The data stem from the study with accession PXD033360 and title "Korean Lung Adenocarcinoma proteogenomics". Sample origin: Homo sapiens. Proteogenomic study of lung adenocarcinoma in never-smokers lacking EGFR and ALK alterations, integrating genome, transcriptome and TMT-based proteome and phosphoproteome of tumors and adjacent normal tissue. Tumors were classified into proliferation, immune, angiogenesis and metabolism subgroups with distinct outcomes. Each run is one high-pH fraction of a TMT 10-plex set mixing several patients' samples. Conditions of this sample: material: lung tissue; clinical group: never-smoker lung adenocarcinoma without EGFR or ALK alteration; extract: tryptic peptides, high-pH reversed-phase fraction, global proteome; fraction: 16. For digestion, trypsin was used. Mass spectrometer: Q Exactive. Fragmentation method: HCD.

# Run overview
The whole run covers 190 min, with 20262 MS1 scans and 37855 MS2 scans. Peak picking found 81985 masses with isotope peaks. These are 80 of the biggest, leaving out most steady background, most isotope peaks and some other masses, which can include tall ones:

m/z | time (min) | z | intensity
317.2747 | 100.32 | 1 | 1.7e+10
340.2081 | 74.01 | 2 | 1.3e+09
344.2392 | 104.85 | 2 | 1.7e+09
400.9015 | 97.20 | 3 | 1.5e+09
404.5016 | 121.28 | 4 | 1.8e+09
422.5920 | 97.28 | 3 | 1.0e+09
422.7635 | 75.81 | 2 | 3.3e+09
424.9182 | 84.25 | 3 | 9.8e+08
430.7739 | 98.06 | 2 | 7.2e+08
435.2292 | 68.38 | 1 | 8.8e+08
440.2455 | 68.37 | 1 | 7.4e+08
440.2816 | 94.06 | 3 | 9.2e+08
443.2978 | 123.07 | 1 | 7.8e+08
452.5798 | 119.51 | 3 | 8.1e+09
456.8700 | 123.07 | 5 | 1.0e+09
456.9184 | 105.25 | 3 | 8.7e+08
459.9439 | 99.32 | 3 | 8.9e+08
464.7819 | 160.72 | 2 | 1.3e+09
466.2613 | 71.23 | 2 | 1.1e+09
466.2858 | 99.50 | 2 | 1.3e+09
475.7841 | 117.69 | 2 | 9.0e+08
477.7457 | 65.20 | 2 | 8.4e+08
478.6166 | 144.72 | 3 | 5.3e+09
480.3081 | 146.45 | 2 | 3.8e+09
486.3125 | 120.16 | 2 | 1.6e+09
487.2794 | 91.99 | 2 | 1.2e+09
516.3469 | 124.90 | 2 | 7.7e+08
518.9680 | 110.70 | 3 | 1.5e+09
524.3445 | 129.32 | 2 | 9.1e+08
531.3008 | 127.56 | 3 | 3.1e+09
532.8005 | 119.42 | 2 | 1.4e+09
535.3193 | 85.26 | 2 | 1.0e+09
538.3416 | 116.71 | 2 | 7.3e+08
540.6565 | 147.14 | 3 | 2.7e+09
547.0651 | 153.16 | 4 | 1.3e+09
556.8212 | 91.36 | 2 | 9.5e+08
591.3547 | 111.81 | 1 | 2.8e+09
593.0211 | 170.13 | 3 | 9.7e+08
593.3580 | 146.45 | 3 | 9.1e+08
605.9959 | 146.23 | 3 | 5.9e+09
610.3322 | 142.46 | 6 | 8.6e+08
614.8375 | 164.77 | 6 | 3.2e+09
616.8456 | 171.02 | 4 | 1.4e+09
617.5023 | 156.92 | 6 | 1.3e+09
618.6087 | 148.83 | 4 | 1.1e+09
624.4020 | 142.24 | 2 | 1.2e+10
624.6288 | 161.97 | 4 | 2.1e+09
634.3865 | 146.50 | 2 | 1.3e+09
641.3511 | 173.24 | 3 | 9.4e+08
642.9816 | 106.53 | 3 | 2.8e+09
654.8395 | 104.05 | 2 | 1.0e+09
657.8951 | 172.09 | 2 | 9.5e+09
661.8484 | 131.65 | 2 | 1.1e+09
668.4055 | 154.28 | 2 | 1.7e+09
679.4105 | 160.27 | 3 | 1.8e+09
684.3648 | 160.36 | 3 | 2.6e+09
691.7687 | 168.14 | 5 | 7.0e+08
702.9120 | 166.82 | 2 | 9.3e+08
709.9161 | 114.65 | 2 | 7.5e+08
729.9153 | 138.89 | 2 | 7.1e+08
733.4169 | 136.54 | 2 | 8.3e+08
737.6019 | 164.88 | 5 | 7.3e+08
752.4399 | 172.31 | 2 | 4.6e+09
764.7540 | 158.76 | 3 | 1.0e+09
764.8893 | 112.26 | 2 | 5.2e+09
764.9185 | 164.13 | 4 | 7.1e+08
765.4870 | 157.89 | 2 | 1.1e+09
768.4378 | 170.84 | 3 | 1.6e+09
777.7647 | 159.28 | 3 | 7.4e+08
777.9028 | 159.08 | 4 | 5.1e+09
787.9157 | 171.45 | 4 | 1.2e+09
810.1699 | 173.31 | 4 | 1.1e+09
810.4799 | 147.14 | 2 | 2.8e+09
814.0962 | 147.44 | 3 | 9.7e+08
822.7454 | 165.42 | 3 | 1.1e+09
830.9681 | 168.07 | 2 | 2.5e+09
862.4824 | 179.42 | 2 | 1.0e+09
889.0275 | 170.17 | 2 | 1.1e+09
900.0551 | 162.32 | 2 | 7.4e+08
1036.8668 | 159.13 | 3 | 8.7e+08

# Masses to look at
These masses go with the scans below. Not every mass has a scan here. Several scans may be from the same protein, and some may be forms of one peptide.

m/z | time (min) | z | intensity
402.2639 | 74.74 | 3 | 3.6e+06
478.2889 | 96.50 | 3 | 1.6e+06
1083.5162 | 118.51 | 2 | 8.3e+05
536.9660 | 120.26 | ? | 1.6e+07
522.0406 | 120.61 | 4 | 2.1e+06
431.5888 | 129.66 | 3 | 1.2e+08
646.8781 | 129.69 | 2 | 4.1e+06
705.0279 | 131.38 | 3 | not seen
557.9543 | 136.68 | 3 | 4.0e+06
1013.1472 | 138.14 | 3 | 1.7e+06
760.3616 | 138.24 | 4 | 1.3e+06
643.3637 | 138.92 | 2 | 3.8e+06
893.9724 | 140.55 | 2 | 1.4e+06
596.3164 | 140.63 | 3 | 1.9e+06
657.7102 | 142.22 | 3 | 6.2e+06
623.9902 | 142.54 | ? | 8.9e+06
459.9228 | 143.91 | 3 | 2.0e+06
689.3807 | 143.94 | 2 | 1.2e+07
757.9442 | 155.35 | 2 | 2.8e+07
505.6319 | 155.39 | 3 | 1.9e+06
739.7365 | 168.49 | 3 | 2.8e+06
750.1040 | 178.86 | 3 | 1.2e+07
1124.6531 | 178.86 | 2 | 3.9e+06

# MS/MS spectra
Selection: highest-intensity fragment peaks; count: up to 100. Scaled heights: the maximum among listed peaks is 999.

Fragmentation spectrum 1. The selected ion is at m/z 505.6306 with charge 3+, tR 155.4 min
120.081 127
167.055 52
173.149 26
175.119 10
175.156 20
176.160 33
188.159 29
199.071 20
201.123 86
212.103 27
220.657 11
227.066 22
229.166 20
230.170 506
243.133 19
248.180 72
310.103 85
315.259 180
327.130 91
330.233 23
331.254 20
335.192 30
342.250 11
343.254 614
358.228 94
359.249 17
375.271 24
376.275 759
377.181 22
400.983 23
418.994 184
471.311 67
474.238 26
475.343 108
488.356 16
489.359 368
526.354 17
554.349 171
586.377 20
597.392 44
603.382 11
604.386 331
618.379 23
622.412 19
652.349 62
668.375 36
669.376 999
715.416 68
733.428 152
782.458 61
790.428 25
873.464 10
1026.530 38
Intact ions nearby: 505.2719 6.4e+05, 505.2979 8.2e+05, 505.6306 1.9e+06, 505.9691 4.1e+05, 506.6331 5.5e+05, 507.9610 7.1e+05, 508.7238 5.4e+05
Interpretation: (tmt)-LPNDLEDLK(tmt)
Reliability: 99%
Explained peaks: 669.38 = b4 | 376.28 = y1 | 343.25 = b1 | 230.17 = whole tag | 489.36 = y2 | 604.39 = y3 | 315.26 = a1 | 554.35 = b3 | 733.43 = y4 | 327.13 = int. PND | 715.42 = y4-H2O | 652.35 = b4-NH3 | 782.46 = b5 | 1026.53 = b7 | 212.10 = int. PN | 586.38 = y3-H2O | 243.13 = int. LE | 526.35 = a3 | 359.25 = y1-NH3

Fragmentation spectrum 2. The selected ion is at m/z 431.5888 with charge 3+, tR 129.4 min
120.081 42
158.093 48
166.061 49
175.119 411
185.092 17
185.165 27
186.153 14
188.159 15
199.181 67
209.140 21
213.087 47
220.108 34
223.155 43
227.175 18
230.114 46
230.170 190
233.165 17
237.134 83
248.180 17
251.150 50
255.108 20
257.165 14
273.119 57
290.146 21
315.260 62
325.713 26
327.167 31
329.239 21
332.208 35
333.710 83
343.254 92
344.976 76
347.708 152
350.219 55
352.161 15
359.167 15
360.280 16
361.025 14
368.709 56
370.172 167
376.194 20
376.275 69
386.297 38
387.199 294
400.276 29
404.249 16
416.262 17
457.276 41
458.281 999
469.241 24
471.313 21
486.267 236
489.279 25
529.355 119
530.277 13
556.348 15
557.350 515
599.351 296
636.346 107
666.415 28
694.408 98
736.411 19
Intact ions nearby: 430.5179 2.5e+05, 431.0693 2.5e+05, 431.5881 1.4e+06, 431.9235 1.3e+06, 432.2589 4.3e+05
Interpretation: (tmt)-IDVHLVPDR
Reliability: 99%
Explained peaks: 458.28 = b2 | 557.35 = b3 | 175.12 = y1 | 599.35 = y5 | 387.20 = y3 | 486.27 = y4 | 230.17 = whole tag | 370.17 = y3-NH3 | 347.71 = b4++ | 529.36 = a3 | 694.41 = b4 | 343.25 = b1 | 237.13 = int. VH | 315.26 = a1 | 273.12 = y2-NH3 | 368.71 = y6++ | 350.22 = int. VHL | 251.15 = int. HL | 158.09 = y1-NH3 | 213.09 = int. PD | 223.16 = int. HL-CO | 666.42 = a4 | 469.24 = y4-NH3 | 290.15 = y2 | 209.14 = int. VH-CO | 736.41 = y6 | 185.09 = int. PD-CO | 404.25 = b5++ | 352.16 = int. DVH

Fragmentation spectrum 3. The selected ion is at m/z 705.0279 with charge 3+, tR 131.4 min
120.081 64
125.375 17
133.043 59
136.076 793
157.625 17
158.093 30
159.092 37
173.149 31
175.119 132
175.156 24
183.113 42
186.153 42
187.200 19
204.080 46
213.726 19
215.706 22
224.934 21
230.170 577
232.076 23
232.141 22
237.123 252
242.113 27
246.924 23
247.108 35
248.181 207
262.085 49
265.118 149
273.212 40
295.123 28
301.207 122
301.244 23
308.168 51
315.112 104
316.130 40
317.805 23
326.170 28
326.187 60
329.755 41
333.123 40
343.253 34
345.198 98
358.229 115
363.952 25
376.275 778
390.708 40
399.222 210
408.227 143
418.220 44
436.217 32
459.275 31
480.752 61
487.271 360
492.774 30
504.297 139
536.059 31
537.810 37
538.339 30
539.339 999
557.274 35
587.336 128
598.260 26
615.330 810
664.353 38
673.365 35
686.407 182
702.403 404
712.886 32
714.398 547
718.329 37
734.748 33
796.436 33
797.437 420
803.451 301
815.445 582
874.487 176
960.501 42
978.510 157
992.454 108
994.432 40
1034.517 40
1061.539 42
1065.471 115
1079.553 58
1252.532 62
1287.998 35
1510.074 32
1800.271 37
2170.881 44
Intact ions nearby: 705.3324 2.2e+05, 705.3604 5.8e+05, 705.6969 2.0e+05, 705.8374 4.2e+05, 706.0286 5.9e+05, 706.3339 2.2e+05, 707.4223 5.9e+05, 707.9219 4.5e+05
Interpretation: (tmt)-AGEQVTYTC(cam)ATYYK(tmt)
Reliability: 99%
Explained peaks: 539.34 = y2 | 615.33 = b4 | 136.08 = immonium Y | 376.28 = y1 | 815.45 = b6 | 230.17 = whole tag | 714.40 = b5 | 797.44 = b6-H2O | 702.40 = y3 | 487.27 = b3 | 803.45 = y4 | 237.12 = int. TY-CO | 686.41 = a5 | 874.49 = y5 | 978.51 = b7 | 265.12 = int. TY | 587.34 = a4 | 301.21 = b1 | 358.23 = b2 | 315.11 = int. TC(cam)A-H2O | 133.04 = immonium C(cam) | 1079.55 = b8 | 262.09 = int. TC(cam) | 204.08 = int. C(cam)A-CO | 1061.54 = b8-H2O | 960.50 = b7-H2O | 1034.52 = y6 | 273.21 = a1 | 333.12 = int. TC(cam)A | 247.11 = int. TY-H2O | 459.28 = a3 | 232.08 = int. C(cam)A
Probably co-isolated: (tmt)-DAFENGEWGR (2+, m/z 705.34): 175.12 = y1 | 232.14 = y2 | 418.22 = y3 | 718.33 = y6 | 992.45 = b7 | 994.43 = y8 | 1065.47 = y9

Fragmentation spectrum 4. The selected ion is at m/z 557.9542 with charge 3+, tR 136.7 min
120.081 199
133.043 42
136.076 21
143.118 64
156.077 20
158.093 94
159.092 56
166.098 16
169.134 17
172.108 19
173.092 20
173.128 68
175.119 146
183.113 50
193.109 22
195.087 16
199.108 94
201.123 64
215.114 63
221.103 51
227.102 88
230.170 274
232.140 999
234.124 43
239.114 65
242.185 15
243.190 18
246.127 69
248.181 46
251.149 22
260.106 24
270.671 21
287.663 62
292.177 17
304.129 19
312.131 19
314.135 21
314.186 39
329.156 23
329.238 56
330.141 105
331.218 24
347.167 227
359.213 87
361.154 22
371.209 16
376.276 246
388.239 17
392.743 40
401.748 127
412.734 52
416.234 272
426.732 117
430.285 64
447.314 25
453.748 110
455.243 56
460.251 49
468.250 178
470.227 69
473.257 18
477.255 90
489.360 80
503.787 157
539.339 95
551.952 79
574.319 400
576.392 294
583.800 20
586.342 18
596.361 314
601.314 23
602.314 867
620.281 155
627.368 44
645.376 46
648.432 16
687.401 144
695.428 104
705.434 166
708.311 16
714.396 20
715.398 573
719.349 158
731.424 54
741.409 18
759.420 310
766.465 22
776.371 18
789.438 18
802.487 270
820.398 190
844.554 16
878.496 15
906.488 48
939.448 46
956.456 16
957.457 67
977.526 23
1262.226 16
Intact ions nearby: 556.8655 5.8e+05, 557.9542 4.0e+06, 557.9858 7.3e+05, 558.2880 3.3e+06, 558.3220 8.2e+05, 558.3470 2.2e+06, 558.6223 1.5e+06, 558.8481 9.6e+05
Interpretation: (tmt)-EGWIHTVC(cam)IN(deam)GR
Reliability: 99%
Explained peaks: 232.14 = y2 | 602.31 = b3 | 715.40 = b4 | 574.32 = a3 | 230.17 = whole tag | 416.23 = b2 | 347.17 = y3 | 820.40 = y7 | 468.25 = b6-H2O++ | 719.35 = y6 | 620.28 = y5 | 175.12 = y1 | 687.40 = a4 | 426.73 = b5++ | 330.14 = y3-NH3 | 158.09 = y1-NH3 | 477.26 = b6++ | 359.21 = b1 | 551.95 = prec-H2O+++ | 470.23 = y8-H2O++ | 173.13 = int. TV-CO | 957.46 = y8 | 239.11 = int. HT | 201.12 = int. TV | 215.11 = y2-NH3 | 159.09 = immonium W | 221.10 = int. HT-H2O | 183.11 = int. TV-H2O | 460.25 = y4 | 939.45 = y8-H2O | 133.04 = immonium C(cam) | 331.22 = a1 | 260.11 = int. VC(cam) | 329.16 = y3-H2O | 361.15 = int. TVC(cam) | 251.15 = int. IH | 388.24 = a2

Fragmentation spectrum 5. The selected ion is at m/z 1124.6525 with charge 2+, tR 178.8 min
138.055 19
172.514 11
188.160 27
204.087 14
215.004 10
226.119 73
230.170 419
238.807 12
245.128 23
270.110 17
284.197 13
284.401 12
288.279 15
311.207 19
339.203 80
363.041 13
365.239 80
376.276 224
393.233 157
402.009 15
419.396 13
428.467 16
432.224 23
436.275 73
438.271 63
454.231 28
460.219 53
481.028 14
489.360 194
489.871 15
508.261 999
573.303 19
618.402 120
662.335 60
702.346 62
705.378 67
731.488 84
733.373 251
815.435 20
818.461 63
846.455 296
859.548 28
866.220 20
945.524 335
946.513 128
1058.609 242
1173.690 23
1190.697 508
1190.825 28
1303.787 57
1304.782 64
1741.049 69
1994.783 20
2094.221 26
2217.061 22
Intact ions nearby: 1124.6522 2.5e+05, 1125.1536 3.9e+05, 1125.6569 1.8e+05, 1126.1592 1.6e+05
Interpretation: (tmt)-YDPGALVIPFSGALELK(tmt)
Reliability: 99%
Explained peaks: 508.26 = b2 | 1190.70 = y9 | 230.17 = whole tag | 945.52 = b7 | 846.46 = b6 | 733.37 = b5 | 1058.61 = b8 | 376.28 = y1 | 489.36 = y2 | 393.23 = b1 | 618.40 = y3 | 731.49 = y4 | 365.24 = a1 | 339.20 = int. PGAL | 226.12 = int. PGA | 1741.05 = y15 | 705.38 = a5 | 1304.78 = y10 isotope | 818.46 = a6 | 438.27 = int. PGALV | 662.34 = b4 | 1303.79 = y10 | 460.22 = int. PFSGA | 859.55 = y6 | 245.13 = int. PF | 573.30 = int. PFSGAL | 270.11 = int. DPG | 284.20 = int. ALV

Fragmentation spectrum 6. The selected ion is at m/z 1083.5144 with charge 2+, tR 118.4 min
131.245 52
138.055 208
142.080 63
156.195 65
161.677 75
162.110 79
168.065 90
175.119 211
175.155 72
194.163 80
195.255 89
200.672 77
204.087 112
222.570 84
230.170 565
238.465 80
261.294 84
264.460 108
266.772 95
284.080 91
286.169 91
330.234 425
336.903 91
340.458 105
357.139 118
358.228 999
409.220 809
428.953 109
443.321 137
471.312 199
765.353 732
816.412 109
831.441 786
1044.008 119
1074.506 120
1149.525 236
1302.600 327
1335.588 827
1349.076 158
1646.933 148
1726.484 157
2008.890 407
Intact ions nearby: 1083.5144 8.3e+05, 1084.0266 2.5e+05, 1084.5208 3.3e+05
Interpretation: (tmt)-QISGTDGEGNNVPSGDFSR
Reliability: 99%
Explained peaks: 358.23 = b1 | 1335.59 = y13 | 409.22 = y3 | 831.44 = b6 | 765.35 = y7 | 230.17 = whole tag | 330.23 = a1 | 1302.60 = b11 | 1149.53 = y11 | 175.12 = y1 | 471.31 = b2 | 443.32 = a2 | 357.14 = int. PSGD

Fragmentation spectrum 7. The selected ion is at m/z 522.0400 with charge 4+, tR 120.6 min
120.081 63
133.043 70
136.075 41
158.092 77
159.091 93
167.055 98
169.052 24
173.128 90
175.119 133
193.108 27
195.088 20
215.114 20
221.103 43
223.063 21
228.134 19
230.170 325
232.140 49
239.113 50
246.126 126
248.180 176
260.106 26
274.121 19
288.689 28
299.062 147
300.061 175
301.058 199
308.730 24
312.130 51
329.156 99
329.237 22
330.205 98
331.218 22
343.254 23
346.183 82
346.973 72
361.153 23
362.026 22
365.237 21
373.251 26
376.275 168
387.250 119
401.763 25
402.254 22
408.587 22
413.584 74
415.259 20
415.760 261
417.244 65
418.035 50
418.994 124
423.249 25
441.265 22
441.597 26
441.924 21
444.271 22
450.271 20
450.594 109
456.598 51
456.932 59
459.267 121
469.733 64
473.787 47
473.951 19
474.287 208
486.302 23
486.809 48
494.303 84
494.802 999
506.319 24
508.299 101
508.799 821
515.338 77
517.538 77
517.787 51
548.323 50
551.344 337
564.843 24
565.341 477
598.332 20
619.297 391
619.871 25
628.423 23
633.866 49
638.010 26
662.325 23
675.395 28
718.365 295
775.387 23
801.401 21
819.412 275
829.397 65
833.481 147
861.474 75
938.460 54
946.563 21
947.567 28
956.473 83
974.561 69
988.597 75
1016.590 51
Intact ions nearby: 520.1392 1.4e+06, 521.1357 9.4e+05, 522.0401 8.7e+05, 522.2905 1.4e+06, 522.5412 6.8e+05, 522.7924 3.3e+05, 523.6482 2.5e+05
Interpretation: (tmt)-GK(tmt)EGWIHTVC(cam)INGR
Reliability: 99%
Explained peaks: 508.80 = b5++ | 565.34 = b6++ | 619.30 = y5 | 230.17 = whole tag | 718.37 = y6 | 819.41 = y7 | 415.76 = b4++ | 175.12 = y1 | 246.13 = int. C(cam)I-CO | 459.27 = y4 | 387.25 = b3++ | 329.16 = y3-NH3 | 159.09 = immonium W | 956.47 = y8 | 346.18 = y3 | 517.54 = prec-H2O++++ | 158.09 = y1-NH3 | 988.60 = a5 | 861.47 = b11-H2O++ | 133.04 = immonium C(cam) | 469.73 = y8-H2O++ | 456.93 = b8+++ isotope | 938.46 = y8-H2O | 456.60 = b8+++ | 517.79 = prec-NH3++++ | 1016.59 = b5 | 239.11 = int. HT | 633.87 = b7++ | 232.14 = y2 | 221.10 = int. HT-H2O | 675.40 = b8-H2O++ | 260.11 = int. VC(cam) | 361.15 = int. TVC(cam) | 801.40 = y7-H2O | 215.11 = y2-NH3 | 274.12 = int. C(cam)I | 228.13 = int. IN

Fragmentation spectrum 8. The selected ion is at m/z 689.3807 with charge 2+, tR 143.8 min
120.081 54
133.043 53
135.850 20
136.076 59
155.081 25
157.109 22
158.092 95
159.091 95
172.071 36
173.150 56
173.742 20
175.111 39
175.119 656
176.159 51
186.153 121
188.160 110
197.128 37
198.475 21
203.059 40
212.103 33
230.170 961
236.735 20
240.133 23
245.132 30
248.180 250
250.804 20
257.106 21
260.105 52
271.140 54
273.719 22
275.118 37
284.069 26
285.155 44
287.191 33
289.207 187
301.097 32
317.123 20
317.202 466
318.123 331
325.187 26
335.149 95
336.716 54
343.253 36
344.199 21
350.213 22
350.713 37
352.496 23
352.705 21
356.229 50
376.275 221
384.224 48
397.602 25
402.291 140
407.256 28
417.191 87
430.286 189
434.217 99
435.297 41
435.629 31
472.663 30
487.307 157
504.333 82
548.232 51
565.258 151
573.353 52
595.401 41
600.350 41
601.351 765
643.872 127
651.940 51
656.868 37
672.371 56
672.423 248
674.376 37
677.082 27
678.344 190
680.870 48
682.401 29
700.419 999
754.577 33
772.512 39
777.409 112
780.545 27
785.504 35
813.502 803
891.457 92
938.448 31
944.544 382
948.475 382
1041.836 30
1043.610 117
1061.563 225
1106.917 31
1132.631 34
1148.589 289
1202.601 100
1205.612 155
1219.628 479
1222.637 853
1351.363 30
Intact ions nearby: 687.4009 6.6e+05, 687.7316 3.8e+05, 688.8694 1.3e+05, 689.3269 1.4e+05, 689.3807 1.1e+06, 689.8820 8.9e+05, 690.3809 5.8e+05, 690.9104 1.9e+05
Interpretation: (tmt)-SLGNVIMVC(cam)R
Reliability: 99%
Explained peaks: 700.42 = b5 | 230.17 = whole tag | 813.50 = b6 | 601.35 = b4 | 175.12 = y1 | 317.20 = b1 | 944.54 = b7 | 948.48 = y8 | 318.12 = y2-NH3 | 672.42 = a5 | 1061.56 = y9 | 678.34 = y5 | 430.29 = b2 | 289.21 = a1 | 487.31 = b3 | 565.26 = y4 | 402.29 = a2 | 1043.61 = b8 | 777.41 = y6 | 434.22 = y3 | 158.09 = y1-NH3 | 335.15 = y2 | 891.46 = y7 | 417.19 = y3-NH3 | 271.14 = int. GNV | 133.04 = immonium C(cam) | 573.35 = a4 | 260.11 = int. VC(cam) | 548.23 = y4-NH3 | 384.22 = int. LGNV | 680.87 = prec-NH3++ | 285.16 = int. LGN | 172.07 = int. GN | 785.50 = a6 | 245.13 = int. IM | 157.11 = y1-H2O | 344.20 = int. VIM

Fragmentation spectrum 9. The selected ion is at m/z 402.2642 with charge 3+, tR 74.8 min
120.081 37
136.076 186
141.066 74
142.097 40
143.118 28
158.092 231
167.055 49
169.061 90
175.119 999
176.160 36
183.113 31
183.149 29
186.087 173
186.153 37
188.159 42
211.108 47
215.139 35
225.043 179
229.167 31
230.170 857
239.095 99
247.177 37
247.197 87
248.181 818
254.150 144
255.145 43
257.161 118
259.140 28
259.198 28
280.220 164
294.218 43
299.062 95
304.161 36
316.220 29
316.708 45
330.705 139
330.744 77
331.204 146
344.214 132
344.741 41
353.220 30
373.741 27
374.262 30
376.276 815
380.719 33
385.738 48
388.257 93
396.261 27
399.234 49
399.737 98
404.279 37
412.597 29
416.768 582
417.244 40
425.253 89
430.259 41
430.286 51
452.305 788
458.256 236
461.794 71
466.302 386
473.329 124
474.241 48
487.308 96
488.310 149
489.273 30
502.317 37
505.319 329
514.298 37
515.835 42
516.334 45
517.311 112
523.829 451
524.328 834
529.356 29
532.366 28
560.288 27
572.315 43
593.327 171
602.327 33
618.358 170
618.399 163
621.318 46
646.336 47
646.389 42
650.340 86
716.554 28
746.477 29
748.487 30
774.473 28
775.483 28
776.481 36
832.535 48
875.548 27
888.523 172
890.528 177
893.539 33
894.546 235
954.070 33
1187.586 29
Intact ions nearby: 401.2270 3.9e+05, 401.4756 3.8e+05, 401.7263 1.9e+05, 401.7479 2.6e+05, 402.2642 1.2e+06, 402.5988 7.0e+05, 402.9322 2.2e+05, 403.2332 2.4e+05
Interpretation: (tmt)-K(tmt)TSGVVR
Reliability: 99%
Explained peaks: 175.12 = y1 | 230.17 = whole tag | 416.77 = b4++ | 466.30 = b5++ | 158.09 = y1-NH3 | 618.36 = y6 | 257.16 = y2-NH3 | 517.31 = y5 | 388.26 = b3++ | 832.54 = b4 | 516.33 = b6++ isotope | 294.22 = b1++ | 515.84 = b6++ | 344.74 = b2++ | 396.26 = prec-H2O+++

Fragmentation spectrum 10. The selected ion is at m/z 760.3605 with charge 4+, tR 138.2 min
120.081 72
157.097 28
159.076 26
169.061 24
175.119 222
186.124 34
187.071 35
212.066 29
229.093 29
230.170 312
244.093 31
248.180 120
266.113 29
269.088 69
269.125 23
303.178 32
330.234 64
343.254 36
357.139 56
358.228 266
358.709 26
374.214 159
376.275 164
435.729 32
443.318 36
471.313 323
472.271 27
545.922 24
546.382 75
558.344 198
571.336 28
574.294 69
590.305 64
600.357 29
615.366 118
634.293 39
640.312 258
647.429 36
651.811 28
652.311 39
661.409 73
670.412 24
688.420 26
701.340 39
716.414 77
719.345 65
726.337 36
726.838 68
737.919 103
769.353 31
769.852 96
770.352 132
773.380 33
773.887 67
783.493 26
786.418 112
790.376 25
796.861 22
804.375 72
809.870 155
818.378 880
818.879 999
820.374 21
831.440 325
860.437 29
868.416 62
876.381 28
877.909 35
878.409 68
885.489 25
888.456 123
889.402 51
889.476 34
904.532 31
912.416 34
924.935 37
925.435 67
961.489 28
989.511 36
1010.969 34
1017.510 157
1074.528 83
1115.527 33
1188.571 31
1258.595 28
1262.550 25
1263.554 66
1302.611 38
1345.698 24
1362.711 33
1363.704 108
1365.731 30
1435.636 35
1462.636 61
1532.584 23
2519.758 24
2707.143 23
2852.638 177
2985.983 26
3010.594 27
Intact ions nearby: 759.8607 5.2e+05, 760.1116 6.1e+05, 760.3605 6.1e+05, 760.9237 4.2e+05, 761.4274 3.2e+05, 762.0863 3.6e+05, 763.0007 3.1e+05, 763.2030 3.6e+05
Interpretation: (tmt)-QISGTDGEGNNVPSGDFSREWAEAQR with an M+2 precursor
Reliability: 99%
Explained peaks: 818.88 = y14++ isotope | 818.38 = y14++ | 831.44 = b6 | 471.31 = b2 | 230.17 = whole tag | 358.23 = b1 | 640.31 = y10++ | 175.12 = y1 | 558.34 = b3 | 374.21 = y3 | 1017.51 = b8 | 809.87 = y14-NH3++ | 770.35 = y13++ isotope | 888.46 = b7 | 615.37 = b4 | 769.85 = y13++ | 1074.53 = b9 | 716.41 = b5 | 120.08 = immonium F | 574.29 = y5 | 726.84 = y12++ isotope | 925.44 = y16++ isotope | 330.23 = a1 | 357.14 = int. PSGD | 1302.61 = b11 | 924.94 = y16++ | 443.32 = a2 | 726.34 = y12++ | 989.51 = a8 | 187.07 = int. GE | 1115.53 = y9-NH3 | 303.18 = y2 | 244.09 = int. GEG | 1188.57 = b10 | 229.09 = int. NN | 1258.60 = b22-H2O++ | 688.42 = a5 | 159.08 = int. GT | 169.06 = int. GE-H2O | 545.92 = y14+++

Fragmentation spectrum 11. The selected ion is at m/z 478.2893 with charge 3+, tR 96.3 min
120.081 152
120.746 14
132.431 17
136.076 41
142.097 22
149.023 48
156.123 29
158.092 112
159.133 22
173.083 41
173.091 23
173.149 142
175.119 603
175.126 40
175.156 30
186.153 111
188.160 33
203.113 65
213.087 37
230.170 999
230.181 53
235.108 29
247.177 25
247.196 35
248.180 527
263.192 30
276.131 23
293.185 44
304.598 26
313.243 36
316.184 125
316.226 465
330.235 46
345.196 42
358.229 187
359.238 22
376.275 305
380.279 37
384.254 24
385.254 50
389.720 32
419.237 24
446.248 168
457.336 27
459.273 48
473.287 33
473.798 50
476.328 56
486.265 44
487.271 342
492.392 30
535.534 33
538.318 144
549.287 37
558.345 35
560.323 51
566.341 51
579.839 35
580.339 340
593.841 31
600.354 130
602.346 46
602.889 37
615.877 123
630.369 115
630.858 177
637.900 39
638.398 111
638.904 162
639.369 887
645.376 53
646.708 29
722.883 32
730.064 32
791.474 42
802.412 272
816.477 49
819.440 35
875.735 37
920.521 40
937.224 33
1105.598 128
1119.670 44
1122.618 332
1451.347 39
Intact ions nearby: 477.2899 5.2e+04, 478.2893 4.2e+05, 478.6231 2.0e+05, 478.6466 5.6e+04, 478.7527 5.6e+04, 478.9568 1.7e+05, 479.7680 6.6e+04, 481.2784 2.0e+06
Interpretation: (tmt)-QELSDK(tmt)VR
Reliability: 98%
Explained peaks: 230.17 = whole tag | 175.12 = y1 | 316.23 = y3++ | 487.27 = b2 | 580.34 = b6++ | 802.41 = b5 | 358.23 = b1 | 538.32 = y7++ | 600.35 = b3 | 158.09 = y1-NH3 | 560.32 = int. SDK(tmt) | 473.80 = y6++ | 816.48 = y5-NH3 | 459.27 = a2 | 330.24 = a1

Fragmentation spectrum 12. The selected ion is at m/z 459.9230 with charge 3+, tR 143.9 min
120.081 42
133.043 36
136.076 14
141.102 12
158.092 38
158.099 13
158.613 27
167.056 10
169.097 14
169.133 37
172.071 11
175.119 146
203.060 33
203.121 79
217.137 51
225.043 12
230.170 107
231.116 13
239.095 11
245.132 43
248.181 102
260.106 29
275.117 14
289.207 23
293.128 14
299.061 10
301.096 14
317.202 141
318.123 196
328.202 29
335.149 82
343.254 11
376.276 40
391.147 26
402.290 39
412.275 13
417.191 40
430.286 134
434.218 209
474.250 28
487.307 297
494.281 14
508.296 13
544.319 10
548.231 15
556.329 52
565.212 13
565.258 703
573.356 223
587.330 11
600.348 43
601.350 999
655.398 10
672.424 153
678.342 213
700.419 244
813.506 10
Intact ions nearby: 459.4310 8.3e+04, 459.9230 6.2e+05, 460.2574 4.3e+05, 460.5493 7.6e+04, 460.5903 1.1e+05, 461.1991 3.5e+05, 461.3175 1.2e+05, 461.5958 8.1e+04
The same neutral mass as scan 8, at another charge and at about the same time. The peaks in common include scan 8's b4, b5, b6, y1, y2, y3, y4 and y5.
Interpretation: (tmt)-SLGNVIMVC(cam)R
Reliability: 99%
Explained peaks: 601.35 = b4 | 565.26 = y4 | 487.31 = b3 | 700.42 = b5 | 573.36 = a4 | 678.34 = y5 | 434.22 = y3 | 318.12 = y2-NH3 | 672.42 = a5 | 175.12 = y1 | 317.20 = b1 | 430.29 = b2 | 230.17 = whole tag | 335.15 = y2 | 203.12 = int. MV-CO | 217.14 = int. IM-CO | 245.13 = int. IM | 417.19 = y3-NH3 | 402.29 = a2 | 158.09 = y1-NH3 | 133.04 = immonium C(cam) | 260.11 = int. VC(cam) | 391.15 = int. MVC(cam) | 289.21 = a1 | 548.23 = y4-NH3 | 412.28 = b2-H2O | 231.12 = int. MV | 172.07 = int. GN | 813.51 = b6

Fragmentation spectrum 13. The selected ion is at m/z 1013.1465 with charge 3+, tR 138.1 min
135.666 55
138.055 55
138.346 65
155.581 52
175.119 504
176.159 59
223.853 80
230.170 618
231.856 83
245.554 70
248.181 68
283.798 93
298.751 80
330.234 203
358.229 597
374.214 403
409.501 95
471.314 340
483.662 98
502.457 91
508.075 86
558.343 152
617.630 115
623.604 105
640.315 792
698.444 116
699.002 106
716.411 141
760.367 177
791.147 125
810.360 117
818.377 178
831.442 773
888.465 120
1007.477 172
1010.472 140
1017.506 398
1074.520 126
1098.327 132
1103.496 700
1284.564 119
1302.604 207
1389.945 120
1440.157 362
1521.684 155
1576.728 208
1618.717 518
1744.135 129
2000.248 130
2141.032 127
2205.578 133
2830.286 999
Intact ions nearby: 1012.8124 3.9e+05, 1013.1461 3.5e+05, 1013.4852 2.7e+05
Interpretation: (tmt)-QISGTDGEGNNVPSGDFSREWAEAQR with an M+1 precursor
Reliability: 99%
Explained peaks: 640.32 = y10++ | 831.44 = b6 | 1103.50 = y20++ | 230.17 = whole tag | 358.23 = b1 | 1618.72 = y14-NH3 | 175.12 = y1 | 374.21 = y3 | 1017.51 = b8 | 471.31 = b2 | 1302.60 = b11 | 330.23 = a1 | 818.38 = y14++ | 760.37 = y6 | 1521.68 = y13-NH3 | 558.34 = b3 | 716.41 = b5 | 1010.47 = y18++ | 1074.52 = b9 | 888.47 = b7

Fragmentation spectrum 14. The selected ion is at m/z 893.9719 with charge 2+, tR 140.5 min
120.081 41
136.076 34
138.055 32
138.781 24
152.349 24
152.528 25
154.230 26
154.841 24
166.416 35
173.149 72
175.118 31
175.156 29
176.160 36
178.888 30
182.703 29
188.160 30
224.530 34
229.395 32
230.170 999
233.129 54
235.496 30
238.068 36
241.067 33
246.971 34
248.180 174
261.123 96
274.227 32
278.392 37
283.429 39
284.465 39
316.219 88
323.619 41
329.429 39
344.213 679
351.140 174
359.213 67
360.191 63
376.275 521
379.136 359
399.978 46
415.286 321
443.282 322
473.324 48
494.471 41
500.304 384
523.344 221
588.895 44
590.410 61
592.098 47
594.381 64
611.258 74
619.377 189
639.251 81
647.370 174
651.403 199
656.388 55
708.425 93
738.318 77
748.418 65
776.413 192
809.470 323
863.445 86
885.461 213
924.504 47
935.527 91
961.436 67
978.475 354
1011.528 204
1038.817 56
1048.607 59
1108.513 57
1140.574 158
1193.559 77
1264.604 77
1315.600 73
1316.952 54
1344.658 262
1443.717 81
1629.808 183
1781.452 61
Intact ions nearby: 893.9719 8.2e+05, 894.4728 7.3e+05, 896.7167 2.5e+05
Interpretation: (tmt)-NVGFESDTGGAFK(tmt)
Reliability: 99%
Explained peaks: 230.17 = whole tag | 344.21 = b1 | 376.28 = y1 | 500.30 = b3 | 978.48 = b7 | 809.47 = y6 | 443.28 = b2 | 415.29 = a2 | 1344.66 = y11 | 523.34 = y2 | 885.46 = prec-NH3++ | 1011.53 = y8 | 651.40 = y4 | 776.41 = b5 | 619.38 = a4 | 647.37 = b4 | 1140.57 = y9 | 708.43 = y5 | 316.22 = a1 | 863.45 = b6 | 1264.60 = b11 | 1193.56 = b10 | 748.42 = a5 | 594.38 = y3 | 924.50 = y7 | 120.08 = immonium F

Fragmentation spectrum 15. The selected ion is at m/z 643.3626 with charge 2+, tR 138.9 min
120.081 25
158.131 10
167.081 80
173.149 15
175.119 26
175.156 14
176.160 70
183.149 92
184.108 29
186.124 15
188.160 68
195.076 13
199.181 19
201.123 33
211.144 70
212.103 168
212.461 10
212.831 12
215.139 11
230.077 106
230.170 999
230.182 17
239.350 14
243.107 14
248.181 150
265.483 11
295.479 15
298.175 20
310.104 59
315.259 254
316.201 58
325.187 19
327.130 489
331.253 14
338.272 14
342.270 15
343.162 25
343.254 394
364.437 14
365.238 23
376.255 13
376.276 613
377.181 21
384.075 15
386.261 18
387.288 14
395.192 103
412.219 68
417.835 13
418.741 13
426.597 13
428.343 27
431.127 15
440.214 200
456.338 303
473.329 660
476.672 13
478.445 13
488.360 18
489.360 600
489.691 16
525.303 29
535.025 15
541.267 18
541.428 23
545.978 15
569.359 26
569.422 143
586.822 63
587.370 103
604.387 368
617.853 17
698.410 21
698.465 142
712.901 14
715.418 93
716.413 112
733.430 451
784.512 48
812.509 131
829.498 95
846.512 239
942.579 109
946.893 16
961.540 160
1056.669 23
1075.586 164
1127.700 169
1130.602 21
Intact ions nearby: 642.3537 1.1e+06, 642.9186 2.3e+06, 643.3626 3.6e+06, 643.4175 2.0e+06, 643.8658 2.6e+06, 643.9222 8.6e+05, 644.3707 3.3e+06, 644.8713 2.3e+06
Relative to scan 1, this peptide measures about 229.16 Da lighter. The peaks in common include scan 1's y1, y2, y3 and y4. Moved by the same mass: scan 1's b3 to 325.19, b4 to 440.21.
Interpretation: LPNDLEDLK(tmt)
Reliability: 99%
Explained peaks: 230.17 = whole tag | 376.28 = y1 | 489.36 = y2 | 327.13 = int. PND | 733.43 = y4 | 604.39 = y3 | 846.51 = y5 | 440.21 = b4 | 1075.59 = y7 | 961.54 = y6 | 715.42 = y4-H2O | 183.15 = a2 | 211.14 = b2 | 412.22 = a4 | 586.82 = y8++ | 343.16 = int. NDL | 325.19 = b3

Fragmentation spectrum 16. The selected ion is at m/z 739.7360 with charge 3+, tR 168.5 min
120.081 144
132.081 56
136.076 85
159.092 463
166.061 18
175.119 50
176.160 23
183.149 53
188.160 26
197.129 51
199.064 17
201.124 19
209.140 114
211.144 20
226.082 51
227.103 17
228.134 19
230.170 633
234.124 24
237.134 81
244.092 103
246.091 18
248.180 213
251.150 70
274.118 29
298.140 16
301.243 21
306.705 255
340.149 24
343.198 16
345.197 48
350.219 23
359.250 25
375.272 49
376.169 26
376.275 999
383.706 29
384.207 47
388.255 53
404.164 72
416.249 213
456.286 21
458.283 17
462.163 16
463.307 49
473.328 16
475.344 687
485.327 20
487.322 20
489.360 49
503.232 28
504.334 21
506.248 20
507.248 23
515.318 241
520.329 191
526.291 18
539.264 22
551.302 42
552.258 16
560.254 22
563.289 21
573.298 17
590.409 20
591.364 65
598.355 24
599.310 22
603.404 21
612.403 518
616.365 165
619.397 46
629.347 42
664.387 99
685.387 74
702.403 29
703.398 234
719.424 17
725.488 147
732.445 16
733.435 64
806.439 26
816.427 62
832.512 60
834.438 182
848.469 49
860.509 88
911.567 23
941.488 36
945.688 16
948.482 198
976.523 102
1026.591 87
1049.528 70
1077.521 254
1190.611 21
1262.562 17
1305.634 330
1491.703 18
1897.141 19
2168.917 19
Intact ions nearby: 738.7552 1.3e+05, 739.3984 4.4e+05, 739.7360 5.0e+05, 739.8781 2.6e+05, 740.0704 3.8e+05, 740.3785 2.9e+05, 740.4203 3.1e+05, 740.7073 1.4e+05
Interpretation: (tmt)-WVTSMNEIDWLHVK(tmt) with an M+1 precursor
Reliability: 99%
Explained peaks: 376.28 = y1 | 475.34 = y2 | 230.17 = whole tag | 612.40 = y3 | 159.09 = immonium W | 1305.63 = b9 | 306.71 = y3++ | 1077.52 = b7 | 515.32 = b2 | 703.40 = b4 | 416.25 = b1 | 948.48 = b6 | 834.44 = b5 | 616.37 = b3 | 725.49 = y4 | 209.14 = int. HV-CO | 244.09 = int. NE | 1026.59 = y6 | 237.13 = int. HV | 685.39 = b4-H2O | 251.15 = int. LH | 1049.53 = a7 | 816.43 = b5-H2O | 388.26 = a1 | 226.08 = int. NE-H2O | 806.44 = a5 | 359.25 = y1-NH3 | 598.36 = b3-H2O | 911.57 = y5 | 350.22 = int. LHV | 1190.61 = b8 | 456.29 = y5++ | 487.32 = a2 | 201.12 = int. VT | 246.09 = int. MN | 1491.70 = b10 | 552.26 = int. DWLH | 462.16 = int. SMNE

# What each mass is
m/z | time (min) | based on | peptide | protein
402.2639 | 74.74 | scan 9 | (tmt)-K(tmt)TSGVVR | LAMA3
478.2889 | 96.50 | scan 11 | (tmt)-QELSDK(tmt)VR | LAMA3
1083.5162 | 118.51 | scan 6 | (tmt)-QISGTDGEGNNVPSGDFSR | LAMA3
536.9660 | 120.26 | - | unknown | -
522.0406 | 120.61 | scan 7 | (tmt)-GK(tmt)EGWIHTVC(cam)INGR | CFH
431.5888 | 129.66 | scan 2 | (tmt)-IDVHLVPDR | CFH
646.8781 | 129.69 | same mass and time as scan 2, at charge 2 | (tmt)-IDVHLVPDR | CFH
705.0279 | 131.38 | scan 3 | (tmt)-AGEQVTYTC(cam)ATYYK(tmt) | CFH
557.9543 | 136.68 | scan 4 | (tmt)-EGWIHTVC(cam)IN(deam)GR | CFH
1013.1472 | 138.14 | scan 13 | (tmt)-QISGTDGEGNNVPSGDFSREWAEAQR with an M+1 precursor | LAMA3
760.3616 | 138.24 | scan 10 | (tmt)-QISGTDGEGNNVPSGDFSREWAEAQR with an M+2 precursor | LAMA3
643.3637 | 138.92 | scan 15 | LPNDLEDLK(tmt) | LAMA3
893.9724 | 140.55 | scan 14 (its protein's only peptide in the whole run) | (tmt)-NVGFESDTGGAFK(tmt) | NUP50 (rests on one peptide)
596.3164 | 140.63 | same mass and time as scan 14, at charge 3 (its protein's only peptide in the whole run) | (tmt)-NVGFESDTGGAFK(tmt) | NUP50 (rests on one peptide)
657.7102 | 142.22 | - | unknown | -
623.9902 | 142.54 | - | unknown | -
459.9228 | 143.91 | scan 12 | (tmt)-SLGNVIMVC(cam)R | CFH
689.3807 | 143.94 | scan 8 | (tmt)-SLGNVIMVC(cam)R | CFH
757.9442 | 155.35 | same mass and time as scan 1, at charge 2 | (tmt)-LPNDLEDLK(tmt) | LAMA3
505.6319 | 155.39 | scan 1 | (tmt)-LPNDLEDLK(tmt) | LAMA3
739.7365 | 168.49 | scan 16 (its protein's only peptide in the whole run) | (tmt)-WVTSMNEIDWLHVK(tmt) with an M+1 precursor | USP40 (rests on one peptide)
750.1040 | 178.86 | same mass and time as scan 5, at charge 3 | (tmt)-YDPGALVIPFSGALELK(tmt) | OLA1
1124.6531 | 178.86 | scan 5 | (tmt)-YDPGALVIPFSGALELK(tmt) | OLA1

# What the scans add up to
- Scans 1, 6, 9, 10, 11, 13 and 15: 5 peptides of Laminin subunit alpha-3 (LAMA3, Q16787). These scans cover residues 1950-1975, 2120-2127, 2403-2411 and 2743-2749 of its 3333 residues.
- Scans 2, 3, 4, 7, 8 and 12: 5 peptides of Complement factor H (CFH, P08603). These scans cover residues 58-67, 574-582, 783-796 and 1010-1023 of its 1231 residues.